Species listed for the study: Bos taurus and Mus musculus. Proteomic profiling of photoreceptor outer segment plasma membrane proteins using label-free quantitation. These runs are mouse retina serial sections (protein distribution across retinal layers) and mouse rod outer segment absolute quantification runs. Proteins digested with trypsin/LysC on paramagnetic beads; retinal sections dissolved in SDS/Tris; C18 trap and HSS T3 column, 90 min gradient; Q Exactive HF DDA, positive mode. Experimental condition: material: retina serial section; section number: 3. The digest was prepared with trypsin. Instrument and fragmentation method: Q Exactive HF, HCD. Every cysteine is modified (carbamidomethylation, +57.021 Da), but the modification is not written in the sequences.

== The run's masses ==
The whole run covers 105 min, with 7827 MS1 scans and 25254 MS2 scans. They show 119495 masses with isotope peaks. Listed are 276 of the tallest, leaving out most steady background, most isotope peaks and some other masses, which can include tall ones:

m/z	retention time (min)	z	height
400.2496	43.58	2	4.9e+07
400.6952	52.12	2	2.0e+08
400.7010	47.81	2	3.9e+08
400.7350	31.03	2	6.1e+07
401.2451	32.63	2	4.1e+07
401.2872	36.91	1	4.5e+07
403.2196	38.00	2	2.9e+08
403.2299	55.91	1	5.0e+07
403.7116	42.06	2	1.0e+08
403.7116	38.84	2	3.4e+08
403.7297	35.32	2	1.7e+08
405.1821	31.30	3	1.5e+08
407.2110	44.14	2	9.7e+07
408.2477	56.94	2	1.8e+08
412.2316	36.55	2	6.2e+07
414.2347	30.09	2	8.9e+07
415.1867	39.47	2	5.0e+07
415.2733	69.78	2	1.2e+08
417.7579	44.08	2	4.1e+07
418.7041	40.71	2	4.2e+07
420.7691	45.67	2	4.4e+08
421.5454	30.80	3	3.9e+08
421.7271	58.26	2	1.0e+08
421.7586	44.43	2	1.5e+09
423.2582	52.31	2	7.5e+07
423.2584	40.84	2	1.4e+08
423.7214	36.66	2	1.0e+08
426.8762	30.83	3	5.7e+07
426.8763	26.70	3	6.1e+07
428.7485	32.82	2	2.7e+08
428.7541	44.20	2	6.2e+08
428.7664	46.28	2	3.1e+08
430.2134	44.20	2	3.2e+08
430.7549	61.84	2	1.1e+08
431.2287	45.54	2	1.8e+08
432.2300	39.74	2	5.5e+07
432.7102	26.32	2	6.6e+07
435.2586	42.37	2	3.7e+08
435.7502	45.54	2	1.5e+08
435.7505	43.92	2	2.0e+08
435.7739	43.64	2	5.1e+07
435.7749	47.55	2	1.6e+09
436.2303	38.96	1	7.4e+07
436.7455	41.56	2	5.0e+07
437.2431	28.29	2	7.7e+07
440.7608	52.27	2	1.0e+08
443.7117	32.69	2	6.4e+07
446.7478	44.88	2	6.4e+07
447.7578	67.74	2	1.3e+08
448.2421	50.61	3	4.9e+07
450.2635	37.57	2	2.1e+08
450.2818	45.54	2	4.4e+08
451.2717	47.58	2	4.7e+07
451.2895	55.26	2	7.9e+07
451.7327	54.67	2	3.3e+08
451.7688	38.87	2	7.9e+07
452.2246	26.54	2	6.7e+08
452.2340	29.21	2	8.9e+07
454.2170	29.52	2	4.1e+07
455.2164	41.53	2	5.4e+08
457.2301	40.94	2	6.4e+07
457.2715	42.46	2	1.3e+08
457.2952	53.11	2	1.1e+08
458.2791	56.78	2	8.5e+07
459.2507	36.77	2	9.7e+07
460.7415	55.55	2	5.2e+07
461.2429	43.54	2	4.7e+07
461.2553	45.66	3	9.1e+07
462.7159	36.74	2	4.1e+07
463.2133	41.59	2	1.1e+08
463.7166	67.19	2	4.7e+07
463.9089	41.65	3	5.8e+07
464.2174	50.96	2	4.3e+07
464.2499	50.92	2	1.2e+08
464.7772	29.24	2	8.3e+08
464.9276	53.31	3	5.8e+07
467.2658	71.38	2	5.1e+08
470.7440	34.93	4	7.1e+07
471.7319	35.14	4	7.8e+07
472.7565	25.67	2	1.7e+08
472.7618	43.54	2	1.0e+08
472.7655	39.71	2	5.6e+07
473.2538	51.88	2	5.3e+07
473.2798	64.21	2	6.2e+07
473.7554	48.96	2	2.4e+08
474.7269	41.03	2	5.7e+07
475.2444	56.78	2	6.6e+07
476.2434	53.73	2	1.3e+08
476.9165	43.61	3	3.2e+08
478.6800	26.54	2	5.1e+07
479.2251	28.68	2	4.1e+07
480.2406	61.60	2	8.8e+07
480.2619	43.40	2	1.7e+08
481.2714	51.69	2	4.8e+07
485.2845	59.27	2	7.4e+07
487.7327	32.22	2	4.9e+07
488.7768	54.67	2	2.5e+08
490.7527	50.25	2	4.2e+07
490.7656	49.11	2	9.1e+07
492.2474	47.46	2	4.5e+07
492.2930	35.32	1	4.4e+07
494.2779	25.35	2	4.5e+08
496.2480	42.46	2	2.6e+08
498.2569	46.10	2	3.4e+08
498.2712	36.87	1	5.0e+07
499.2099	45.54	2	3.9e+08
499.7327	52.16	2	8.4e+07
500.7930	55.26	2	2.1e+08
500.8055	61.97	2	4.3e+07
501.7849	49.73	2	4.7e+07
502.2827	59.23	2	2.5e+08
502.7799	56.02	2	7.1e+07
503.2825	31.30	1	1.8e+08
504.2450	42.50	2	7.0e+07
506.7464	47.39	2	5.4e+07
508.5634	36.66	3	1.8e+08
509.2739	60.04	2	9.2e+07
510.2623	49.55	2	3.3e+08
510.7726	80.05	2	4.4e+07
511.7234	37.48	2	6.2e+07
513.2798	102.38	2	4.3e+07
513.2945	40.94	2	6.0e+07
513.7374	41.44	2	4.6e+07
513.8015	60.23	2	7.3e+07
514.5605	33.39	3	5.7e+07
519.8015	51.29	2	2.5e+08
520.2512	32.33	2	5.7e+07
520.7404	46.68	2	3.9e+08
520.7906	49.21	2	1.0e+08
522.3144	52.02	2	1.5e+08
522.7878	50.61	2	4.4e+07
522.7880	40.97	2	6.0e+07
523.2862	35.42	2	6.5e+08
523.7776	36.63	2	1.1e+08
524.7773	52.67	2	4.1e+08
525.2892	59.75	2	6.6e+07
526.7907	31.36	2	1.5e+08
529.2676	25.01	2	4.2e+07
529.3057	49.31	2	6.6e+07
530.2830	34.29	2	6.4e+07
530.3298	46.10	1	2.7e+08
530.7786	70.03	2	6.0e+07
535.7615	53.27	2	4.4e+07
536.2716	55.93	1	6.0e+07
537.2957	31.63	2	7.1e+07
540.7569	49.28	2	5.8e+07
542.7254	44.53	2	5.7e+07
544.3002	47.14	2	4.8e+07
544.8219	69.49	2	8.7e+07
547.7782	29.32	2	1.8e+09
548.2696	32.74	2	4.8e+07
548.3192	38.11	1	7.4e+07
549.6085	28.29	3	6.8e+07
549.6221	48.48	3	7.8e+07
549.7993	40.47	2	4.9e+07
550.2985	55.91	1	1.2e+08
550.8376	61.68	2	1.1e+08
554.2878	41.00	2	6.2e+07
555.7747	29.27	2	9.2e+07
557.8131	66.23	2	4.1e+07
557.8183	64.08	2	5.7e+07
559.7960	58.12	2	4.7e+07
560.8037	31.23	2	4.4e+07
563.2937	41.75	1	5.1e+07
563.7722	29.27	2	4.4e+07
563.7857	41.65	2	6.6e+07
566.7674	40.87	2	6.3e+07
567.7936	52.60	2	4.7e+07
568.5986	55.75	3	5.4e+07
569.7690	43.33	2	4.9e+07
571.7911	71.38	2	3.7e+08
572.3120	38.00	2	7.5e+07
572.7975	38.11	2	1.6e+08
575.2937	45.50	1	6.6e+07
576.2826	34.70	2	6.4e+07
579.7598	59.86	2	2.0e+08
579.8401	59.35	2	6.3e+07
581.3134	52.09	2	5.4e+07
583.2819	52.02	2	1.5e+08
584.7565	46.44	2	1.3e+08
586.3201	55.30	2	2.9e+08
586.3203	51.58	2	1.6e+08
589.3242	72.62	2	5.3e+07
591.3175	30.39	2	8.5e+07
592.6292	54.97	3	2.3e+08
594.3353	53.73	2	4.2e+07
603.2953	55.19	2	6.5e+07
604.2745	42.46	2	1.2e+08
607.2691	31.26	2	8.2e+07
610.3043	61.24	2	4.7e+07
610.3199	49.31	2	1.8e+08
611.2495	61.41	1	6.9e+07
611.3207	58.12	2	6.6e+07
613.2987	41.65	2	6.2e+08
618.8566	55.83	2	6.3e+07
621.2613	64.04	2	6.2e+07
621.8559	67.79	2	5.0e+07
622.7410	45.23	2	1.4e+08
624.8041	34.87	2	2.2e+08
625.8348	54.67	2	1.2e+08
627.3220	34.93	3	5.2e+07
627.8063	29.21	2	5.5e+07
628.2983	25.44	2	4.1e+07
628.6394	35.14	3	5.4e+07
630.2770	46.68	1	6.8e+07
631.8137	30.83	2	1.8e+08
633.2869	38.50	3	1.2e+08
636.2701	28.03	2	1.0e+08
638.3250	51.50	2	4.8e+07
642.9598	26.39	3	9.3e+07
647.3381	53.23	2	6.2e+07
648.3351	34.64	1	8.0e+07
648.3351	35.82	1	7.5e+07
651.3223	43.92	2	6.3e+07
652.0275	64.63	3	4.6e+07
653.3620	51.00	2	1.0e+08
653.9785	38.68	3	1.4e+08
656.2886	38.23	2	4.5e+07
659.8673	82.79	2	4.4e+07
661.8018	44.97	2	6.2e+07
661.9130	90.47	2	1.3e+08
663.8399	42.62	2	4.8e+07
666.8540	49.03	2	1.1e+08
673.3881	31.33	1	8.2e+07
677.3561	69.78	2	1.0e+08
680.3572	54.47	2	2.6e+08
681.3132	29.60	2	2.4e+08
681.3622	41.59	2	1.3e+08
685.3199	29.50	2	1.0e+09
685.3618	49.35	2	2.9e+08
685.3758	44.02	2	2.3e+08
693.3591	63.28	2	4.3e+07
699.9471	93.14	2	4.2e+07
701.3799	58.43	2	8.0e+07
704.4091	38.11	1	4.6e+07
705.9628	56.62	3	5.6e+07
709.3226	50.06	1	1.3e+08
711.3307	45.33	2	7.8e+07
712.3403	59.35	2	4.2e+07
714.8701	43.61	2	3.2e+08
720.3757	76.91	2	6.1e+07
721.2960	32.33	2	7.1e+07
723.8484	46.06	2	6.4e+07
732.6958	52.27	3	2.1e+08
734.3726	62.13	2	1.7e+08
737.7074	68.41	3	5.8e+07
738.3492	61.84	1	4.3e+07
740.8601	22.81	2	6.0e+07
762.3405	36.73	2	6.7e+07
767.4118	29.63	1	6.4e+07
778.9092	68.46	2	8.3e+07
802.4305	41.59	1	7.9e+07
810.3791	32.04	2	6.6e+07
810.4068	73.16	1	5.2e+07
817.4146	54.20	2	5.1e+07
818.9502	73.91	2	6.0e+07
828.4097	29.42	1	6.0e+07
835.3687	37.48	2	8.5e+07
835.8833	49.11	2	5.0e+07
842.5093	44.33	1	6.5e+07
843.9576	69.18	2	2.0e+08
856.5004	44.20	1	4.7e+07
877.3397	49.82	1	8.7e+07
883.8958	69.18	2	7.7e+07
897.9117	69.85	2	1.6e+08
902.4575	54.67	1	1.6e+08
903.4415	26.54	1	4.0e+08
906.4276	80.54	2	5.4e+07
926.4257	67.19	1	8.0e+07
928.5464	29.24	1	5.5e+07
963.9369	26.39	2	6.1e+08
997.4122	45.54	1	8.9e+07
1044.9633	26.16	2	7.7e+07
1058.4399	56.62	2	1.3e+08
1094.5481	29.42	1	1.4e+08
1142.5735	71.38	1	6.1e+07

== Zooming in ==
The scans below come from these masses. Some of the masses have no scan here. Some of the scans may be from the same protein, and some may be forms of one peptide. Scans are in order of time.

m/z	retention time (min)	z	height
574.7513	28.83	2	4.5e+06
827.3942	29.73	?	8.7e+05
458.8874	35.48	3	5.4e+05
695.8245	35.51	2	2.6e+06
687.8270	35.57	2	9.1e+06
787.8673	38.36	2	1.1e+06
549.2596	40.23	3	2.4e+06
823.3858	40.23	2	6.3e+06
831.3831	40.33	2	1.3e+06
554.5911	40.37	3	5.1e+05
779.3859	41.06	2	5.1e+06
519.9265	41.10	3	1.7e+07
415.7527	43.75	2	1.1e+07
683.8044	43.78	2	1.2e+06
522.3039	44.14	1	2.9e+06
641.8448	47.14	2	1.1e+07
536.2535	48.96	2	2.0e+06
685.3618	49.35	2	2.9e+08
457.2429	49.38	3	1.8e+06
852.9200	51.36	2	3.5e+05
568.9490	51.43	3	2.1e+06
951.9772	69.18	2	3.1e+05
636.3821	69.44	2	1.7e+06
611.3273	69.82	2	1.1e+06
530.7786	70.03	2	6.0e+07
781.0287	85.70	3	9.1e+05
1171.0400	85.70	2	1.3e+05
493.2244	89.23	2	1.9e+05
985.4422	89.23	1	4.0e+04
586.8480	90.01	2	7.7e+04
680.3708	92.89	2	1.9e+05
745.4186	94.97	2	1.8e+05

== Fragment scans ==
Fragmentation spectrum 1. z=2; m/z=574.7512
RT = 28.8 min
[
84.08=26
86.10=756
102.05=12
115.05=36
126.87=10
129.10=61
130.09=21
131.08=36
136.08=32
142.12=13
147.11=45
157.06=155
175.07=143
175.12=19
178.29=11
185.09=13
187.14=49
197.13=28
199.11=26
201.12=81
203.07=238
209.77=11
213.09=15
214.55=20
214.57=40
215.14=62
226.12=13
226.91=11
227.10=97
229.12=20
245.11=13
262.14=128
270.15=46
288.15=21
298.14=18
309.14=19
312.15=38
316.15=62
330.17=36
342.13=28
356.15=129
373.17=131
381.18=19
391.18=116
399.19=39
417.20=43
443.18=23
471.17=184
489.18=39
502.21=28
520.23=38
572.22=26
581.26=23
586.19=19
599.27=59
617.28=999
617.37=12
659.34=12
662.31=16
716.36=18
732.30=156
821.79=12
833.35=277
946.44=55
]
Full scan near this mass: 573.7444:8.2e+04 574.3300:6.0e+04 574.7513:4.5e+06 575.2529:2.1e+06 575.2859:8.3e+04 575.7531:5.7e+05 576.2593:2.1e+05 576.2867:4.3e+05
Possible identities:
1) SDITDPEEDK | 99%
Marked peaks:
ion	m/z
y1	147.11
y2	262.14
y3	391.18
y4	520.23
y5	617.28
y5++	309.14
y6	732.30
y7	833.35
y8	946.44
b2	203.07
b3	316.15
b4	417.20
y1-H2O	129.10
y1-NH3	130.09
y2-NH3	245.11
y3-H2O	373.17
y4-H2O	502.21
y5-H2O	599.27
b3-H2O	298.14
b4-H2O	399.19
a2	175.07
a3	288.15
internal DP-CO	185.09
internal IT-CO	187.14
internal IT-H2O	197.13
internal PE-CO	199.11
internal DI-CO	201.12
internal DP	213.09
internal IT	215.14
internal PE	227.10
internal DI	229.12
internal DIT-H2O	312.15
internal DIT	330.17
internal DPE	342.13
internal PEE	356.15
internal TDPE	443.18
internal DPEE	471.17
K-NH3 immonium	84.08
L/I immonium	86.10
E immonium	102.05

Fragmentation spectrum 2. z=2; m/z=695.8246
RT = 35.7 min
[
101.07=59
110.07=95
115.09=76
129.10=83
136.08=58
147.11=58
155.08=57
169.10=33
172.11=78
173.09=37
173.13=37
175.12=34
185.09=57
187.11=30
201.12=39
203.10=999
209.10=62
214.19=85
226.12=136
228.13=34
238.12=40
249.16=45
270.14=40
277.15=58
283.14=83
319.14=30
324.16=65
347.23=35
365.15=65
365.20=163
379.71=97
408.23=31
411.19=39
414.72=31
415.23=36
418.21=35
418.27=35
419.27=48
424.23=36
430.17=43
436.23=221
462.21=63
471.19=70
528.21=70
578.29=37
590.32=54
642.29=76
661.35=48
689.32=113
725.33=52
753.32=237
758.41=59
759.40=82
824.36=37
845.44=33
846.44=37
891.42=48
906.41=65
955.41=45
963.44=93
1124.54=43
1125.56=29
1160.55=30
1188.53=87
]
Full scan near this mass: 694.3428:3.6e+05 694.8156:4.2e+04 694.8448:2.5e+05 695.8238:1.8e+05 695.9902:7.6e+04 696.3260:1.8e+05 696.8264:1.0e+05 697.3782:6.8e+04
Possible identities:
1) VQHAPPEM[Oxidation]GPQPS | 80%
2) VQHAP[Oxidation]PEMGPQPS | 15%
The fragments leave the site open.
Marked peaks, assuming the first:
ion	m/z
y2	203.10
y9	955.41
b2	228.13
b3	365.20
b4	436.23
b8	906.41
b9	963.44
b11	1188.53
y2-H2O	185.09
y4-NH3	411.19
y9-CH4SO	891.42
b4-H2O	418.21
b11-CH4SO	1124.54
a4	408.23
a11	1160.55
internal GPQ	283.14
internal PPE	324.16
internal M[Oxidation]GPQ	430.17
internal PPEM[Oxidation]	471.19
internal PPEM[Oxidation]G	528.21
Q immonium	101.07
H immonium	110.07

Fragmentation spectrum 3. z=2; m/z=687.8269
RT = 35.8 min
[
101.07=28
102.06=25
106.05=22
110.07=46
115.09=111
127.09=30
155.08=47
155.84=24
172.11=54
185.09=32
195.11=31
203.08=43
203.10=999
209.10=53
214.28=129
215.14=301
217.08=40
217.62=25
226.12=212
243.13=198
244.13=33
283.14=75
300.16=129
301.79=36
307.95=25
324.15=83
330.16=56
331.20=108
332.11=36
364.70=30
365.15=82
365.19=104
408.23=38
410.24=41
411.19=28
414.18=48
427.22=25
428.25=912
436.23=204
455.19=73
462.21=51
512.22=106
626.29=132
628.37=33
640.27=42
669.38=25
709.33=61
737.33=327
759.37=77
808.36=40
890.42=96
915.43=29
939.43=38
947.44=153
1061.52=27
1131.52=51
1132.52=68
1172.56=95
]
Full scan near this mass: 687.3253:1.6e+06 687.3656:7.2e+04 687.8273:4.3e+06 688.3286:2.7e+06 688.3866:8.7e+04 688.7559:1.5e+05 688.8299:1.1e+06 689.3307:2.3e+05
Possible identities:
1) VQHAPPEMGPQPS | 99%
Marked peaks:
ion	m/z
y1	106.05
y2	203.10
y9	939.43
b3	365.19
b4	436.23
b7	759.37
b8	890.42
b9	947.44
b11	1172.56
y2-H2O	185.09
y4-NH3	411.19
b12-H2O++	626.29
a4	408.23
internal GPQ	283.14
internal PPE	324.15
internal MGPQ	414.18
internal PPEM	455.19
internal PPEMG	512.22
Q immonium	101.07
E immonium	102.06
H immonium	110.07

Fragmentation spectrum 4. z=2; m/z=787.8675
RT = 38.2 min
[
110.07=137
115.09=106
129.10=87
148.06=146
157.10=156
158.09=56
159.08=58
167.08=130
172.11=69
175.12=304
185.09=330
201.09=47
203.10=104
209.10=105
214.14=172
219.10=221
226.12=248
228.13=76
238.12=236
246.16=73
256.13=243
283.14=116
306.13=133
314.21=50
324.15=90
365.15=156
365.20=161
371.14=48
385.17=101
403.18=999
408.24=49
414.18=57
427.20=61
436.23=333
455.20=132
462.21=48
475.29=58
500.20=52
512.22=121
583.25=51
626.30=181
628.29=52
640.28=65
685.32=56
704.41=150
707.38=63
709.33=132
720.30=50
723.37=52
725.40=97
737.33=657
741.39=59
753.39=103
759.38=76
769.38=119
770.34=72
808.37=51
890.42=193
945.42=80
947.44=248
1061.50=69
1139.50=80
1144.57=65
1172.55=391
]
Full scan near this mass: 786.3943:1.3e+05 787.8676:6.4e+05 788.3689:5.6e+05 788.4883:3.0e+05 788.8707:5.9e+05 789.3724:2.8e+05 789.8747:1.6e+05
Compared with scan 3, this peptide measures about 200.08 Da heavier. Shared peaks include that scan's b4, b7, b8, b9 and b11. Shifted by that mass: that scan's y1 to 306.13 (y3 here), y2 to 403.18 (y4 here), y9 to 1139.50 (y11 here).
Possible identities:
1) VQHAPPEMGPQPSAE | 99%
Marked peaks:
ion	m/z
y1	148.06
y2	219.10
y3	306.13
y4	403.18
y6	628.29
y7	685.32
y11	1139.50
b2	228.13
b4	436.23
b7	759.38
b8	890.42
b9	947.44
b11	1172.55
y2-H2O	201.09
y4-H2O	385.17
b12-H2O++	626.30
a4	408.24
internal PSA-H2O	238.12
internal PSA	256.13
internal GPQ	283.14
internal PPE	324.15
internal MGPQ	414.18
internal PPEM	455.20
internal PPEMG	512.22
internal PEMGPQ	640.28
H immonium	110.07

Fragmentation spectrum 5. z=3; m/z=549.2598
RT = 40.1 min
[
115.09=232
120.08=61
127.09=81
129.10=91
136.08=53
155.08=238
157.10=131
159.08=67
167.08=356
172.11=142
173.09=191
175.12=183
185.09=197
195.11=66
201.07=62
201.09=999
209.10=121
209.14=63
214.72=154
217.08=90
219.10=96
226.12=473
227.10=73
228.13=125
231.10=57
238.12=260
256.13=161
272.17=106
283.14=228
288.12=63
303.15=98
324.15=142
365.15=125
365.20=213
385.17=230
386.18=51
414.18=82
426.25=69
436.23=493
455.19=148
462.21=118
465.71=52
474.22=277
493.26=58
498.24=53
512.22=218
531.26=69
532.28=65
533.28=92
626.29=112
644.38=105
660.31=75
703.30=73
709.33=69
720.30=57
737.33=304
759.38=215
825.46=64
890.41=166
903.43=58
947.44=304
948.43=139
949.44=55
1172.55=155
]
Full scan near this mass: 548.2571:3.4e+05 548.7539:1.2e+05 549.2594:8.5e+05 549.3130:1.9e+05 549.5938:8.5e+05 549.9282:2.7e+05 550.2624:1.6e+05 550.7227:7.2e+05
Relative to scan 4, this peptide measures about 71.04 Da heavier. The peaks in common include scan 4's b2, b4, b7, b8, b9 and b11. Shifted by that mass: scan 4's y1 to 219.10 (y2 here), y4 to 474.22 (y5 here).
Possible identities:
1) VQHAPPEMGPQPSAEA | 99%
Marked peaks:
ion	m/z
y2	219.10
y5	474.22
b2	228.13
b3	365.20
b4	436.23
b5	533.28
b7	759.38
b8	890.41
b9	947.44
b11	1172.55
y2-H2O	201.09
b9-NH3++	465.71
b12-H2O++	626.29
internal PSA-H2O	238.12
internal PSA	256.13
internal GPQ	283.14
internal SAE	288.12
internal PPE	324.15
internal PSAE	385.17
internal MGPQ	414.18
internal PPEM	455.19
internal PPEMG	512.22

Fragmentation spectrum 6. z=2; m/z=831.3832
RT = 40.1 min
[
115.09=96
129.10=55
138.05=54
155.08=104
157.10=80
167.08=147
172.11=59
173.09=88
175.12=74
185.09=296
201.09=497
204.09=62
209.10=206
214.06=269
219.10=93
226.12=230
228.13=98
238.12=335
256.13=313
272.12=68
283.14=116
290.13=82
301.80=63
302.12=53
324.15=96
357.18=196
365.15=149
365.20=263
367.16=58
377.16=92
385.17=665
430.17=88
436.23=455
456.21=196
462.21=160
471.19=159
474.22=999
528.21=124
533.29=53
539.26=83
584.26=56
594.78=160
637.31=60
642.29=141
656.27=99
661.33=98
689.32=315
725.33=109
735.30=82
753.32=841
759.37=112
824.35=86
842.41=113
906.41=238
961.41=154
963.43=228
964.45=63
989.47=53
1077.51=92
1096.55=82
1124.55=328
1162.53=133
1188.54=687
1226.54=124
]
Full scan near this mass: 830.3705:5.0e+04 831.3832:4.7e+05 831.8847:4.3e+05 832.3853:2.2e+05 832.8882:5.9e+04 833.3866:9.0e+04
Compared with scan 5, this peptide measures about 15.99 Da heavier. Shared peaks include scan 5's b2, b4, b5, b7, y2 and y5. Moved by the same mass: scan 5's b8 to 906.41, b9 to 963.43, b11 to 1188.54.
Possible identities:
1) VQHAPPEM[Oxidation]GPQPSAEA | 98%
Marked peaks:
ion	m/z
y2	219.10
y3	290.13
y4	377.16
y5	474.22
y12	1226.54
b2	228.13
b4	436.23
b5	533.29
b7	759.37
b8	906.41
b9	963.43
b11	1188.54
b11++	594.78
y2-H2O	201.09
y3-H2O	272.12
y5-H2O	456.21
y6-H2O	584.26
y12-CH4SO	1162.53
b11-CH4SO	1124.55
internal PSA-H2O	238.12
internal PSA	256.13
internal GPQ	283.14
internal M[Oxidation]GP	302.12
internal PPE	324.15
internal PSAE	385.17
internal M[Oxidation]GPQ	430.17
internal PPEM[Oxidation]	471.19
internal PPEM[Oxidation]G	528.21
internal PEM[Oxidation]GPQ	656.27

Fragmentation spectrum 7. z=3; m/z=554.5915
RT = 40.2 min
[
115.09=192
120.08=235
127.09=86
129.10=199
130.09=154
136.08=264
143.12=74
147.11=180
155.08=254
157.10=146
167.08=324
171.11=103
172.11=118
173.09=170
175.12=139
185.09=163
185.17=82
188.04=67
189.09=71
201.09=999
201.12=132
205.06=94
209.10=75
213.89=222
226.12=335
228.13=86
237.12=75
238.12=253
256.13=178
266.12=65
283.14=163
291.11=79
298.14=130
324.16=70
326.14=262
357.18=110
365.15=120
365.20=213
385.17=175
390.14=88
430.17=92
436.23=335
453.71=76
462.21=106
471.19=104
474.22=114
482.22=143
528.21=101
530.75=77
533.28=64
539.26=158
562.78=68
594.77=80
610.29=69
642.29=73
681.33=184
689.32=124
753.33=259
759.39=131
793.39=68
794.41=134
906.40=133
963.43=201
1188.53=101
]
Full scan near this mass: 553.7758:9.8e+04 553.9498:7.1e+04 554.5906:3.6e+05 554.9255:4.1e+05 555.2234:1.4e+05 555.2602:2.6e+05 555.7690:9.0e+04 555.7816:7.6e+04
The same neutral mass as scan 6, at another charge and at about the same time. The peaks in common include that scan's b4, b5, b7, b8, b9, b11, b11++ and y5.
Possible identities:
1) VQHAPPEM[Oxidation]GPQPSAEA | 98%
Marked peaks:
ion	m/z
y5	474.22
b2	228.13
b3	365.20
b4	436.23
b5	533.28
b7	759.39
b8	906.40
b8++	453.71
b9	963.43
b9++	482.22
b10++	530.75
b11	1188.53
b11++	594.77
y2-H2O	201.09
y7-H2O	681.33
internal PSA-H2O	238.12
internal PSA	256.13
internal GPQ	283.14
internal PPE	324.16
internal PSAE	385.17
internal M[Oxidation]GPQ	430.17
internal PPEM[Oxidation]	471.19
internal PPEM[Oxidation]G	528.21
internal PQPSAE	610.29

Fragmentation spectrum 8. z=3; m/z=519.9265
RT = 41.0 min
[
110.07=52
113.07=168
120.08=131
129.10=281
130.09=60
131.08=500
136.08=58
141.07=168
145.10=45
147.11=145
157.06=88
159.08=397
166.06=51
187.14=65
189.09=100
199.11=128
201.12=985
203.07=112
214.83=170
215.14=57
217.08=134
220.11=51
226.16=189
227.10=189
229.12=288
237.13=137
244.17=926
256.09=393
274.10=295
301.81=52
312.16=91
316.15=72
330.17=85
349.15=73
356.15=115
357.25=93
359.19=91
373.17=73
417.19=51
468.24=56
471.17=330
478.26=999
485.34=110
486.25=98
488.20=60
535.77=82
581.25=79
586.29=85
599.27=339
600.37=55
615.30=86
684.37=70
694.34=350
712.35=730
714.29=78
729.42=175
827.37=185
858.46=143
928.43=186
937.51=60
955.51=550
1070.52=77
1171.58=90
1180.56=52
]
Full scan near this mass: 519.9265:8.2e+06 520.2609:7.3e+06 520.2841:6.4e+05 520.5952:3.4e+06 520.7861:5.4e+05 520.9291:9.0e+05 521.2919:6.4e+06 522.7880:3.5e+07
Possible identities:
1) ASDITDPEEDKIPK | 99%
Marked peaks:
ion	m/z
y1	147.11
y2	244.17
y3	357.25
y4	485.34
y5	600.37
y6	729.42
y7	858.46
y8	955.51
y8++	478.26
y9++	535.77
y10	1171.58
y10++	586.29
b2	159.08
b3	274.10
y1-H2O	129.10
y1-NH3	130.09
y2-H2O	226.16
y8-H2O	937.51
b2-H2O	141.07
b3-H2O	256.09
a2	131.08
internal IT-CO	187.14
internal TD-CO	189.09
internal PE-CO	199.11
internal DI-CO	201.12
internal SD	203.07
internal IT	215.14
internal TD	217.08
internal PE	227.10
internal DI	229.12
internal DIT-H2O	312.16
internal SDI	316.15
internal DIT	330.17
internal PEE	356.15
internal EDK	373.17
internal SDIT	417.19
internal DPEE	471.17
internal PEEDK	599.27
internal PEEDKI	712.35

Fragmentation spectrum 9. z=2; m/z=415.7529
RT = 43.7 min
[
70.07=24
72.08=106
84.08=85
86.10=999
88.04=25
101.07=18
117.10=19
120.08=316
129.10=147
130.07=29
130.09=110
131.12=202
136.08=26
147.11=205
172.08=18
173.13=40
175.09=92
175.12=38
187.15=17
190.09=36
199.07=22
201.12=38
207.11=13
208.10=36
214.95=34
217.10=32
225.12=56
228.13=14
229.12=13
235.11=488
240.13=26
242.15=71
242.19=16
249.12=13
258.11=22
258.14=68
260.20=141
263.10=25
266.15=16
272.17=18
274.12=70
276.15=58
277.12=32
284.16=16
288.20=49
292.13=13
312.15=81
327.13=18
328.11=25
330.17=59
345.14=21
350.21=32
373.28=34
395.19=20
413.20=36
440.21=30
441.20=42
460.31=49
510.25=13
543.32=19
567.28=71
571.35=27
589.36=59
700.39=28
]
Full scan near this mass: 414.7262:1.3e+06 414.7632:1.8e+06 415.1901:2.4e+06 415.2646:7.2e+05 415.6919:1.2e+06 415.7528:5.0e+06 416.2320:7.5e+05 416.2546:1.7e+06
Possible identities:
1) LQESLLK | 70%
2) LQESLIK | 30%
I/L variants: identical fragment masses.
Marked peaks, assuming the first:
ion	m/z
y1	147.11
y2	260.20
y3	373.28
y4	460.31
y5	589.36
b2	242.15
y1-H2O	129.10
y1-NH3	130.09
y2-H2O	242.19
y5-H2O	571.35
y6-NH3	700.39
y6-H2O++	350.21
b2-NH3	225.12
b4-H2O	440.21
b4-NH3	441.20
internal SL-CO	173.13
internal SL	201.12
internal QE	258.11
internal ESL-H2O	312.15
internal QES-H2O	327.13
internal ESL	330.17
internal QES	345.14
K-NH3 immonium	84.08
L/I immonium	86.10
Q immonium	101.07

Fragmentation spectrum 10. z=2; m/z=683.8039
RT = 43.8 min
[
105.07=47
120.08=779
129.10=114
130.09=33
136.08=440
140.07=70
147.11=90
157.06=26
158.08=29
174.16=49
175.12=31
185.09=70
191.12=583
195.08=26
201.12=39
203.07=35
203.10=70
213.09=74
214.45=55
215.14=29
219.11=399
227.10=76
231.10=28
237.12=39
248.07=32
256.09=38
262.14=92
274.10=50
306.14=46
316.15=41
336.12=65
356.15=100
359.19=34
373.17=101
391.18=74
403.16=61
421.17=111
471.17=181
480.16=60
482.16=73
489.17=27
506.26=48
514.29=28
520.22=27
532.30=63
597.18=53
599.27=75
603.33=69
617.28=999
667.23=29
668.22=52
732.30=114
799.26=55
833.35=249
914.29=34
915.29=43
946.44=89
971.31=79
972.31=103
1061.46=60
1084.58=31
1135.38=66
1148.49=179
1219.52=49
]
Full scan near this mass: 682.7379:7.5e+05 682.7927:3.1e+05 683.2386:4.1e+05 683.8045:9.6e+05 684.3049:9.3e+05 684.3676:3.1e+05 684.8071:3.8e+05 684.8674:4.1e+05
Compared with scan 1, this peptide measures about 218.11 Da heavier. The peaks in common include that scan's y1, y2, y3, y4, y5, y6, y7 and y8. Moved by the same mass: that scan's b2 to 421.17 (b4 here).
Possible identities:
1) FASDITDPEEDK | 99%
Marked peaks:
ion	m/z
y1	147.11
y2	262.14
y3	391.18
y4	520.22
y5	617.28
y6	732.30
y7	833.35
y8	946.44
y9	1061.46
y10	1148.49
y11	1219.52
b2	219.11
b3	306.14
b4	421.17
y1-H2O	129.10
y1-NH3	130.09
y3-H2O	373.17
y5-H2O	599.27
b4-H2O	403.16
a2	191.12
internal DP-CO	185.09
internal SD	203.07
internal DP	213.09
internal IT	215.14
internal PE	227.10
internal ASD-H2O	256.09
internal ASD	274.10
internal SDI	316.15
internal PEE	356.15
internal DPEE	471.17
F immonium	120.08

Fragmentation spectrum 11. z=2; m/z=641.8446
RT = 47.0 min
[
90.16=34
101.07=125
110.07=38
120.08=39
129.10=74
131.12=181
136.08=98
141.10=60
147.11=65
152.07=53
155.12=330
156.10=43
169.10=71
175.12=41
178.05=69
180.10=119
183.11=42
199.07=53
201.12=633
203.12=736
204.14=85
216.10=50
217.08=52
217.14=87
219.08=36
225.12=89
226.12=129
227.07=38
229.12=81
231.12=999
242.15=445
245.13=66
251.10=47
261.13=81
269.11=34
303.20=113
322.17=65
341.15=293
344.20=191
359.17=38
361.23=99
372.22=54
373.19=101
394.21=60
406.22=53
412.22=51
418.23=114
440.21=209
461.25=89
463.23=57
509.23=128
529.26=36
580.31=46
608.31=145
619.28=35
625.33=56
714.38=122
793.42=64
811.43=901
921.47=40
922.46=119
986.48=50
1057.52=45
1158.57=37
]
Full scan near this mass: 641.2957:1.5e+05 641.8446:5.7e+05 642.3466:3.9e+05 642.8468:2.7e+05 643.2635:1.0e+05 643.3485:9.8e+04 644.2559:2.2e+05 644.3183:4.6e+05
Possible identities:
1) VMLQPAPQDVGK | 99%
Marked peaks:
ion	m/z
y1	147.11
y2	204.14
y3	303.20
y4	418.23
y6++	322.17
y7	714.38
y8	811.43
y8++	406.22
b2	231.12
b3	344.20
y1-H2O	129.10
y5-NH3	529.26
y6-H2O	625.33
y8-H2O	793.42
y9-H2O	921.47
y9-NH3	922.46
y9-H2O++	461.25
a2	203.12
internal PA-CO	141.10
internal PA	169.10
internal ML-CO	217.14
internal QP	226.12
internal LQ	242.15
internal ML	245.13
internal PQD	341.15
internal MLQ	373.19
internal PQDV	440.21
internal PAPQD	509.23
internal PAPQDV	608.31
Q immonium	101.07

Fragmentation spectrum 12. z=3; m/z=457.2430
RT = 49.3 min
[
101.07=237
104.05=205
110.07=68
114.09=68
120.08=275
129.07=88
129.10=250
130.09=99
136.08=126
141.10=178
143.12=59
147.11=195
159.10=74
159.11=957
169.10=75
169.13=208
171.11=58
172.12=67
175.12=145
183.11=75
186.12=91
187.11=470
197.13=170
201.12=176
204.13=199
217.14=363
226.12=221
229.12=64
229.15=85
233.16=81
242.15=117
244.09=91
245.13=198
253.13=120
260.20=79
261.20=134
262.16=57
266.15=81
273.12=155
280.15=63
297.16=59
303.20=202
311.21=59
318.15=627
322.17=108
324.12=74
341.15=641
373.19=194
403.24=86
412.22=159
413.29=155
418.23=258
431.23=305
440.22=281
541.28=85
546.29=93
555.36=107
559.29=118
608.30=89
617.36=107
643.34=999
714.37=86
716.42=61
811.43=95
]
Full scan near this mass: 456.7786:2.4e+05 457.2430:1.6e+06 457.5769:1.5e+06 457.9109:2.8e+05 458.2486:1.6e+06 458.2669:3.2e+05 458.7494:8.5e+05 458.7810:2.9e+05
Compared with scan 11, this peptide measures about 87.03 Da heavier. The peaks in common include scan 11's y1, y2, y3, y4, y6++, y7 and y8. Shifted by that mass: scan 11's b2 to 318.15 (b3 here), b3 to 431.23 (b4 here).
Possible identities:
1) SVMLQPAPQDVGK | 99%
Marked peaks:
ion	m/z
y1	147.11
y2	204.13
y3	303.20
y4	418.23
y5	546.29
y6	643.34
y6++	322.17
y7	714.37
y8	811.43
b2	187.11
b3	318.15
b4	431.23
b5	559.29
y1-H2O	129.10
y1-NH3	130.09
y2-H2O	186.12
b2-H2O	169.10
b5-H2O	541.28
a2	159.11
a4	403.24
internal ML-CO	217.14
internal QP	226.12
internal LQ	242.15
internal QD	244.09
internal ML	245.13
internal PAP	266.15
internal QPA	297.16
internal PQD	341.15
internal MLQ	373.19
internal PQDV	440.22
internal PAPQDV	608.30
Q immonium	101.07
M immonium	104.05

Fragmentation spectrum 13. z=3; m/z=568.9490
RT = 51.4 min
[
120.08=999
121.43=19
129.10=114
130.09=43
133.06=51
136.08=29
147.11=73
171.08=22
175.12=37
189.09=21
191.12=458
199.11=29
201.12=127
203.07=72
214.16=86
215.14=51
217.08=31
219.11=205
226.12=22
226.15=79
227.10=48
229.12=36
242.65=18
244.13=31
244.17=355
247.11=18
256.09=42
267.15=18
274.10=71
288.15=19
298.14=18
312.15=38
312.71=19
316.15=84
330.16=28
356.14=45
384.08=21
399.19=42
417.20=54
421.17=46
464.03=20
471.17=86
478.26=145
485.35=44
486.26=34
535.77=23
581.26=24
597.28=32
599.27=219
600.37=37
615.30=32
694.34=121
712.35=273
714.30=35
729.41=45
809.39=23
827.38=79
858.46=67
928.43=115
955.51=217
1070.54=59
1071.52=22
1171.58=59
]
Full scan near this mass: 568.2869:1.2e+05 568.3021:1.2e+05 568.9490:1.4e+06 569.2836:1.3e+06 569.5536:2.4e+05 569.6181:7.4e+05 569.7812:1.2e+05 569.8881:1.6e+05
Compared with scan 8, the neutral mass is about 147.07 Da heavier. The peaks in common include that scan's y4, y5, y6, y7, y8, y8++, y9++ and y10. Shifted by that mass: scan 8's b3 to 421.17 (b4 here).
Possible identities:
1) FASDITDPEEDKIPK | 99%
Marked peaks:
ion	m/z
y1	147.11
y2	244.17
y4	485.35
y5	600.37
y6	729.41
y7	858.46
y8	955.51
y8++	478.26
y9	1070.54
y9++	535.77
y10	1171.58
b2	219.11
b4	421.17
y1-H2O	129.10
y1-NH3	130.09
y2-H2O	226.15
a2	191.12
internal TD-CO	189.09
internal PE-CO	199.11
internal DI-CO	201.12
internal SD	203.07
internal IT	215.14
internal TD	217.08
internal PE	227.10
internal DI	229.12
internal ASD-H2O	256.09
internal ASD	274.10
internal SDI-H2O	298.14
internal DIT-H2O	312.15
internal SDI	316.15
internal DIT	330.16
internal PEE	356.14
internal SDIT	417.20
internal DPEE	471.17
internal EDKI	486.26
internal PEEDK	599.27
internal PEEDKI	712.35
F immonium	120.08

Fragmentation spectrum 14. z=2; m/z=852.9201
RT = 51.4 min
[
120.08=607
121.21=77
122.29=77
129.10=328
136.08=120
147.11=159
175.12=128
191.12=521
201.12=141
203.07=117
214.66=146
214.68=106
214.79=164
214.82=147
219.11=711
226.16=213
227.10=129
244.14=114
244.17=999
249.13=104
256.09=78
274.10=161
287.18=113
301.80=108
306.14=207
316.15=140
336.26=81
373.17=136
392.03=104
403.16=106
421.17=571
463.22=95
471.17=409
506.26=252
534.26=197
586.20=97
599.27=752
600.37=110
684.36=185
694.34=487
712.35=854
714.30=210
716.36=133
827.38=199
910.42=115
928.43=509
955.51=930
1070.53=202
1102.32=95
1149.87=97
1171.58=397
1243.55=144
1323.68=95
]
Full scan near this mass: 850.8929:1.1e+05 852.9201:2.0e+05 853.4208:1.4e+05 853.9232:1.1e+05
Same neutral mass as scan 13, in a different charge state and at about the same time. Recurring here: scan 13's b2, b4, y1, y2, y5, y8, y9 and y10.
Possible identities:
1) FASDITDPEEDKIPK | 99%
Marked peaks:
ion	m/z
y1	147.11
y2	244.17
y5	600.37
y8	955.51
y9	1070.53
y10	1171.58
b2	219.11
b3	306.14
b4	421.17
b5	534.26
y1-H2O	129.10
y2-H2O	226.16
b4-H2O	403.16
a2	191.12
a5	506.26
internal SD	203.07
internal PE	227.10
internal ASD-H2O	256.09
internal ASD	274.10
internal SDI	316.15
internal EDK	373.17
internal DPEE	471.17
internal PEEDK	599.27
internal PEEDKI	712.35
F immonium	120.08

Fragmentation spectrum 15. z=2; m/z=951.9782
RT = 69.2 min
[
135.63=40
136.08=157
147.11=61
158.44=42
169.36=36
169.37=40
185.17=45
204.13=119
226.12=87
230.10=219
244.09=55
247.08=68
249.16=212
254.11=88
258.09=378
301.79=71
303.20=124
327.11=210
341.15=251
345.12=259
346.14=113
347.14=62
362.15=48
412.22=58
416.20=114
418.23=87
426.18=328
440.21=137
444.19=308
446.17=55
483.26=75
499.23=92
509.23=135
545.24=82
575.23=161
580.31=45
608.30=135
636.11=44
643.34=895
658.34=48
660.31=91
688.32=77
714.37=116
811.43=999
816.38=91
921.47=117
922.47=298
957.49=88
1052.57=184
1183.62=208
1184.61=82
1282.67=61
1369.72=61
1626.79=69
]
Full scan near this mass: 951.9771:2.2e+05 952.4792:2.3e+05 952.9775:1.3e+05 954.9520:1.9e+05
Relative to scan 12, this peptide measures about 533.23 Da heavier. Shared peaks include scan 12's y1, y2, y3, y4, y6, y7 and y8.
Possible identities:
1) YLPCSVMLQPAPQDVGK | 99%
Marked peaks:
ion	m/z
y1	147.11
y2	204.13
y3	303.20
y4	418.23
y6	643.34
y7	714.37
y8	811.43
y10	1052.57
y11	1183.62
y12	1282.67
y13	1369.72
y15	1626.79
y9-H2O	921.47
y9-NH3	922.47
a2	249.16
internal QP	226.12
internal PC-CO	230.10
internal QD	244.09
internal PC	258.09
internal PCS-H2O	327.11
internal PQD	341.15
internal PCS	345.12
internal CSV	347.14
internal PQDV	440.21
internal PCSV	444.19
internal PAPQD	509.23
internal PCSVM	575.23
internal PAPQDV	608.30
Y immonium	136.08

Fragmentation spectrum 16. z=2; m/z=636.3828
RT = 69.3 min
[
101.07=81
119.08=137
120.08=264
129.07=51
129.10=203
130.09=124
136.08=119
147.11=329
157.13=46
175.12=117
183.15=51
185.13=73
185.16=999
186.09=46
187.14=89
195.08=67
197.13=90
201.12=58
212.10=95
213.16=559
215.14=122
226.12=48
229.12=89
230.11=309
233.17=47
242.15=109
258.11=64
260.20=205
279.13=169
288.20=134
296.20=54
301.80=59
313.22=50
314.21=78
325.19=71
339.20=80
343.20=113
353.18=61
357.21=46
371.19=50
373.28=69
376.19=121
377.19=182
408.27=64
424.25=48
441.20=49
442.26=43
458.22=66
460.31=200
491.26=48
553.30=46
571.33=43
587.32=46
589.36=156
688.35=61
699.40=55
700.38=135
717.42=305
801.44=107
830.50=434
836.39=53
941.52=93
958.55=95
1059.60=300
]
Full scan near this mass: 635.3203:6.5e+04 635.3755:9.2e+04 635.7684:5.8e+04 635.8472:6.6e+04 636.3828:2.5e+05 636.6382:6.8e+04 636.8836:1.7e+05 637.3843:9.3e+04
Possible identities:
1) VLTQLQESLLK | 99%
Marked peaks:
ion	m/z
y1	147.11
y2	260.20
y3	373.28
y4	460.31
y5	589.36
y6	717.42
y7	830.50
y8	958.55
y9	1059.60
b2	213.16
b3	314.21
b4	442.26
y1-H2O	129.10
y1-NH3	130.09
y6-H2O	699.40
y6-NH3	700.38
y8-NH3	941.52
b3-H2O	296.20
b4-H2O	424.25
a2	185.16
internal LT-CO	187.14
internal LT-H2O	197.13
internal SL	201.12
internal TQ-H2O	212.10
internal LT	215.14
internal TQ	230.11
internal QL	242.15
internal QE	258.11
internal LTQ-H2O	325.19
internal LTQ	343.20
internal LQE-H2O	353.18
internal LQE	371.19
internal LQES	458.22
Q immonium	101.07

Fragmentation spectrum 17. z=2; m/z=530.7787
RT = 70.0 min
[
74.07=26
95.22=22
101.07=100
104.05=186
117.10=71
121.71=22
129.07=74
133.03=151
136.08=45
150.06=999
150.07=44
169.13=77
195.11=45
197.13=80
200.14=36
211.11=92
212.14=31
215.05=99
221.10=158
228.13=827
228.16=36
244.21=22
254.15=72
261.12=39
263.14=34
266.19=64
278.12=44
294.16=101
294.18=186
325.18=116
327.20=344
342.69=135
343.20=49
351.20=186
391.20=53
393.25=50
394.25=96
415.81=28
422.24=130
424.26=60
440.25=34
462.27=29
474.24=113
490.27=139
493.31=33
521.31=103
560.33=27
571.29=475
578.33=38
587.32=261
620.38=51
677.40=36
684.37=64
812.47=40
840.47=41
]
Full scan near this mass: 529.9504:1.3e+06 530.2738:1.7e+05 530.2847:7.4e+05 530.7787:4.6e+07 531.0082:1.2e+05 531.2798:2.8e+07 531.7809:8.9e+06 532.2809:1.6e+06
Possible identities:
1) VQVYPPVGAM | 99%
Marked peaks:
ion	m/z
y1	150.06
y2	221.10
y3	278.12
y5	474.24
y6	571.29
b2	228.13
b3	327.20
b4	490.27
b5	587.32
b6	684.37
b8	840.47
b2-NH3	211.11
a2	200.14
a4	462.27
a8	812.47
internal GA	129.07
internal PV-CO	169.13
internal PP	195.11
internal PV	197.13
internal PVG	254.15
internal YP	261.12
internal VY	263.14
internal PPV	294.18
internal PPVG	351.20
internal QVY	391.20
Q immonium	101.07
M immonium	104.05
Y immonium	136.08

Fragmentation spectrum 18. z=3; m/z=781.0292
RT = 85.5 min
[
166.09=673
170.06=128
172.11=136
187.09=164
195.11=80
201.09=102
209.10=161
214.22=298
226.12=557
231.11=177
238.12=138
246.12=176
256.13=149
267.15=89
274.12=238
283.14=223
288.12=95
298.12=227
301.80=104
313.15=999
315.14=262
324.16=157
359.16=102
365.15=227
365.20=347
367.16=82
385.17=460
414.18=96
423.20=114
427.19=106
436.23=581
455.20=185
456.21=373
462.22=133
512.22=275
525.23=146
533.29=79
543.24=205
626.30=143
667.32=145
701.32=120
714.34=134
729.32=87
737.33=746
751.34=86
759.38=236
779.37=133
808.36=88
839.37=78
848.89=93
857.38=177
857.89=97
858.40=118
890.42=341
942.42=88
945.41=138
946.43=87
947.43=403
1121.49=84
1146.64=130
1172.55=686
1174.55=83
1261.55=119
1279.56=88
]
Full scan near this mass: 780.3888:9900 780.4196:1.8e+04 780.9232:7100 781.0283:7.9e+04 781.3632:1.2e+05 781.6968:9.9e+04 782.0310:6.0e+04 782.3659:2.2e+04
Compared with scan 5, the neutral mass is about 695.31 Da heavier. Shared peaks include scan 5's b3, b4, b5, b7, b8, b9 and b11.
Possible identities:
1) VQHAPPEMGPQPSAEASWQFF | 99%
Marked peaks:
ion	m/z
y1	166.09
y2	313.15
y20++	1121.49
b3	365.20
b4	436.23
b5	533.29
b5++	267.15
b7	759.38
b8	890.42
b9	947.43
b11	1172.55
b14++	714.34
b17++	857.89
y11-H2O	1279.56
b12-H2O++	626.30
b17-H2O++	848.89
b18-NH3++	942.42
internal PSA-H2O	238.12
internal PSA	256.13
internal GPQ	283.14
internal SAE	288.12
internal PPE	324.16
internal SAEA	359.16
internal PSAE	385.17
internal MGPQ	414.18
internal PSAEA	456.21
internal WQF	462.22
internal PPEMG	512.22
internal PSAEAS	543.24
b17++ 13C	858.40

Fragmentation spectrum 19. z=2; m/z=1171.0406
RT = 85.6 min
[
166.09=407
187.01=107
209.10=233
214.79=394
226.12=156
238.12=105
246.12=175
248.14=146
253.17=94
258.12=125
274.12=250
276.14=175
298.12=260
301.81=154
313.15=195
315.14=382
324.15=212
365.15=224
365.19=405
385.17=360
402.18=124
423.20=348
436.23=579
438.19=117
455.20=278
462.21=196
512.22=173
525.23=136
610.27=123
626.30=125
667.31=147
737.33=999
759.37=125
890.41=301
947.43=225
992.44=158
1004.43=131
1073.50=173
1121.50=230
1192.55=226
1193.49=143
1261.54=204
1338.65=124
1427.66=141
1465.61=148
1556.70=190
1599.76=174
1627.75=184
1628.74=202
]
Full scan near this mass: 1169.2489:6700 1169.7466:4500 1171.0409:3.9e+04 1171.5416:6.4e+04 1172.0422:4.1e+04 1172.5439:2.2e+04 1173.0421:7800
The same neutral mass as scan 18, at another charge and at about the same time. Recurring here: scan 18's b3, b4, b7, b8, b9, y1, y2 and y20++.
Possible identities:
1) VQHAPPEMGPQPSAEASWQFF | 99%
Marked peaks:
ion	m/z
y1	166.09
y2	313.15
y20++	1121.50
b3	365.19
b4	436.23
b7	759.37
b8	890.41
b9	947.43
b14	1427.66
b15	1556.70
b16	1627.75
y3-H2O	423.20
b12-H2O++	626.30
a16	1599.76
internal PPE	324.15
internal PSAE	385.17
internal SWQ	402.18
internal PPEM	455.20
internal WQF	462.21
internal PPEMG	512.22
b16 13C	1628.74

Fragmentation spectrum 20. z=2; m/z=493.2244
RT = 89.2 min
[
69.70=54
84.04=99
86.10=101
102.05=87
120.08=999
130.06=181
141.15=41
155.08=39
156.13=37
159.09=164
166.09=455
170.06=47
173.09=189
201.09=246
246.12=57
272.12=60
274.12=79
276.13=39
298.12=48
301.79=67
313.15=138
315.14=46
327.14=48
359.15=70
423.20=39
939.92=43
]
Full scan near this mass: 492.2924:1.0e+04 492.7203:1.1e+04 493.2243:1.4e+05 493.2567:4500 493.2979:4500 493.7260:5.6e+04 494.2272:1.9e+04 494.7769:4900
Possible identities:
1) AEASWQFF | 99%
Marked peaks:
ion	m/z
y1	166.09
y2	313.15
b2	201.09
b3	272.12
b4	359.15
y3-H2O	423.20
a2	173.09
internal SW-CO	246.12
internal SW	274.12
internal QF	276.13
internal WQ	315.14
E-H2O immonium	84.04
E immonium	102.05
F immonium	120.08
W immonium	159.09

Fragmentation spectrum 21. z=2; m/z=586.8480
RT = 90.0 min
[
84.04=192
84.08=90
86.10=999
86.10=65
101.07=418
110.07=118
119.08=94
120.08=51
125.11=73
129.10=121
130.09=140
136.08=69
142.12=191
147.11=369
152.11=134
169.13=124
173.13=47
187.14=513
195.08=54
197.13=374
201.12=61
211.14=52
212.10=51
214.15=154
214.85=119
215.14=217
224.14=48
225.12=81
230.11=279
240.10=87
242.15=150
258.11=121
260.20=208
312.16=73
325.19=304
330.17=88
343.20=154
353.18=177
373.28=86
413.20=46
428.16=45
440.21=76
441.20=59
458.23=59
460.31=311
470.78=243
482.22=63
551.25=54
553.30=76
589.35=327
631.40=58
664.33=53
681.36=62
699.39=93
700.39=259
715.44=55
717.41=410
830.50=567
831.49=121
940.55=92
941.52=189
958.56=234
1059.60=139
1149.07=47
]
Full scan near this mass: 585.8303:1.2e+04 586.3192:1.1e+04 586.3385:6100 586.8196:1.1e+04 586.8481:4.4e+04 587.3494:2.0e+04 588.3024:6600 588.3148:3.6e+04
Compared with scan 16, this peptide measures about 99.07 Da lighter. Shared peaks include scan 16's y2, y3, y4, y5, y6, y7, y8 and y9. Shifted by that mass: scan 16's b3 to 215.14 (b2 here), b4 to 343.20 (b3 here).
Possible identities:
1) LTQLQESLLK | 99%
Marked peaks:
ion	m/z
y1	147.11
y2	260.20
y3	373.28
y4	460.31
y5	589.35
y6	717.41
y7	830.50
y8	958.56
y9	1059.60
b2	215.14
b3	343.20
y1-H2O	129.10
y1-NH3	130.09
y6-H2O	699.39
y6-NH3	700.39
y8-H2O	940.55
y8-NH3	941.52
y8-H2O++	470.78
b2-H2O	197.13
b3-H2O	325.19
a2	187.14
internal SL-CO	173.13
internal SL	201.12
internal TQ-H2O	212.10
internal QL-CO	214.15
internal TQ	230.11
internal QE-H2O	240.10
internal QL	242.15
internal QE	258.11
internal ESL-H2O	312.16
internal ESL	330.17
internal LQES	458.23
E-H2O immonium	84.04
K-NH3 immonium	84.08
L/I immonium	86.10
Q immonium	101.07

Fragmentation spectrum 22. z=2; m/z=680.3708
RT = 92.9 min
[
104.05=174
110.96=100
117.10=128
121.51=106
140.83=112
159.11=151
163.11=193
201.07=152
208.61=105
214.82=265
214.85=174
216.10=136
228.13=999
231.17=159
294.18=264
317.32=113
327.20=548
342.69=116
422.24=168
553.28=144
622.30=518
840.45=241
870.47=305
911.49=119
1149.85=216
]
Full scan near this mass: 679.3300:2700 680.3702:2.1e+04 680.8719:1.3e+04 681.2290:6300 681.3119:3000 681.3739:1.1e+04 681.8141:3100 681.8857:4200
Relative to scan 17, this peptide measures about 299.18 Da heavier. Recurring here: scan 17's b2, b3 and b8. Shifted by that mass: scan 17's y6 to 870.47 (y9 here).
Possible identities:
1) VQVYPPVGAMSVL | 99%
Marked peaks:
ion	m/z
y2	231.17
y9	870.47
b2	228.13
b3	327.20
b8	840.45
b9	911.49
internal PPV	294.18
internal PPVGA	422.24
internal PPVGAM	553.28
M immonium	104.05

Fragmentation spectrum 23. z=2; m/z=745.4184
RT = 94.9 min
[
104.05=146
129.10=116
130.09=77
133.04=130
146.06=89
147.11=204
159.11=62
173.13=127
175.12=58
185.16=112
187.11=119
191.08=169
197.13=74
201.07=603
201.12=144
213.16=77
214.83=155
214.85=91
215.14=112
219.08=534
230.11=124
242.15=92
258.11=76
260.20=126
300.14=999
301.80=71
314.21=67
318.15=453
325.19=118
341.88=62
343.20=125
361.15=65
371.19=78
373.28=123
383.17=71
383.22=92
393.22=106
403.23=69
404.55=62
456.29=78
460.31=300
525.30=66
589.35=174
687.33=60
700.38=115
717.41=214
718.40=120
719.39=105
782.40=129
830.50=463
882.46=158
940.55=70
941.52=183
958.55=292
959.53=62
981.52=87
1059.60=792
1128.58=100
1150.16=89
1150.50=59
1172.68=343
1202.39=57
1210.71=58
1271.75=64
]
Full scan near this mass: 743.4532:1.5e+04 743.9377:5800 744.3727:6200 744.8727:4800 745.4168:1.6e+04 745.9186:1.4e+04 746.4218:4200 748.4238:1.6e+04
Relative to scan 16, this peptide measures about 218.07 Da heavier. Recurring here: that scan's y2, y3, y4, y5, y6, y7, y8 and y9.
Possible identities:
1) MSVLTQLQESLLK | 99%
Marked peaks:
ion	m/z
y1	147.11
y2	260.20
y3	373.28
y4	460.31
y5	589.35
y6	717.41
y7	830.50
y8	958.55
y9	1059.60
y10	1172.68
y11	1271.75
b2	219.08
b3	318.15
y1-H2O	129.10
y1-NH3	130.09
y8-H2O	940.55
y8-NH3	941.52
b2-H2O	201.07
b3-H2O	300.14
a2	191.08
internal SV-CO	159.11
internal SL-CO	173.13
internal VL-CO	185.16
internal SV	187.11
internal LT-H2O	197.13
internal SL	201.12
internal VL	213.16
internal LT	215.14
internal TQ	230.11
internal QL	242.15
internal QE	258.11
internal VLT	314.21
internal LTQ-H2O	325.19
internal LTQ	343.20
internal LQE	371.19
M immonium	104.05

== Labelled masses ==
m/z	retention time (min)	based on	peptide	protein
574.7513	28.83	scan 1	SDITDPEEDK	Sag
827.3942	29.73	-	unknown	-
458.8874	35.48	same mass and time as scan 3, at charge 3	VQHAPPEMGPQPS	Sag
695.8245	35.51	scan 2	VQHAPPEM[Oxidation]GPQPS (site uncertain)	Sag
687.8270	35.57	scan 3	VQHAPPEMGPQPS	Sag
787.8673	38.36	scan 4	VQHAPPEMGPQPSAE	Sag
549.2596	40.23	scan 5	VQHAPPEMGPQPSAEA	Sag
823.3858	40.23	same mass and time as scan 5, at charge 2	VQHAPPEMGPQPSAEA	Sag
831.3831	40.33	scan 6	VQHAPPEM[Oxidation]GPQPSAEA	Sag
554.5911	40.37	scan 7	VQHAPPEM[Oxidation]GPQPSAEA	Sag
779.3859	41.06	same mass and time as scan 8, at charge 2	ASDITDPEEDKIPK	Sag
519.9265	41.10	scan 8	ASDITDPEEDKIPK	Sag
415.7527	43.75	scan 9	LQESLLK (I or L uncertain)	Sag (or a close relative)
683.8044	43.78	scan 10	FASDITDPEEDK	Sag
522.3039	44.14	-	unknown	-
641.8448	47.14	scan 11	VMLQPAPQDVGK	Sag
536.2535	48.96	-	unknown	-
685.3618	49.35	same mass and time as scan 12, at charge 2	SVMLQPAPQDVGK	Sag
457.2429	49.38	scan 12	SVMLQPAPQDVGK	Sag
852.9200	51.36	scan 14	FASDITDPEEDKIPK	Sag
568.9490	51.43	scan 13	FASDITDPEEDKIPK	Sag
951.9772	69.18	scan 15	YLPCSVMLQPAPQDVGK	Sag
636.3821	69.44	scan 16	VLTQLQESLLK	Sag
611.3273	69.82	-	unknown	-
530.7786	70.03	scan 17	VQVYPPVGAM	Sag
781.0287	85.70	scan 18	VQHAPPEMGPQPSAEASWQFF	Sag
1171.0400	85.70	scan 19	VQHAPPEMGPQPSAEASWQFF	Sag
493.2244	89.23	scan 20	AEASWQFF	Sag
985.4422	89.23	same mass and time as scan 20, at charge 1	AEASWQFF	Sag
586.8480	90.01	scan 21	LTQLQESLLK	Sag
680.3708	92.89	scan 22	VQVYPPVGAMSVL	Sag
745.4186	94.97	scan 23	MSVLTQLQESLLK	Sag

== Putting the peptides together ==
- Scans 1, 2, 3, 4, 5, 6, 7, 8, 9, 10, 11, 12, 13, 14, 15, 16, 17, 18, 19, 20, 21, 22 and 23: 18 peptides of S-arrestin (Sag, P20443). These scans cover residues 89-110, 126-142, 153-167 and 178-198 of its 403 residues. 1 of the peptides could also come from a close relative.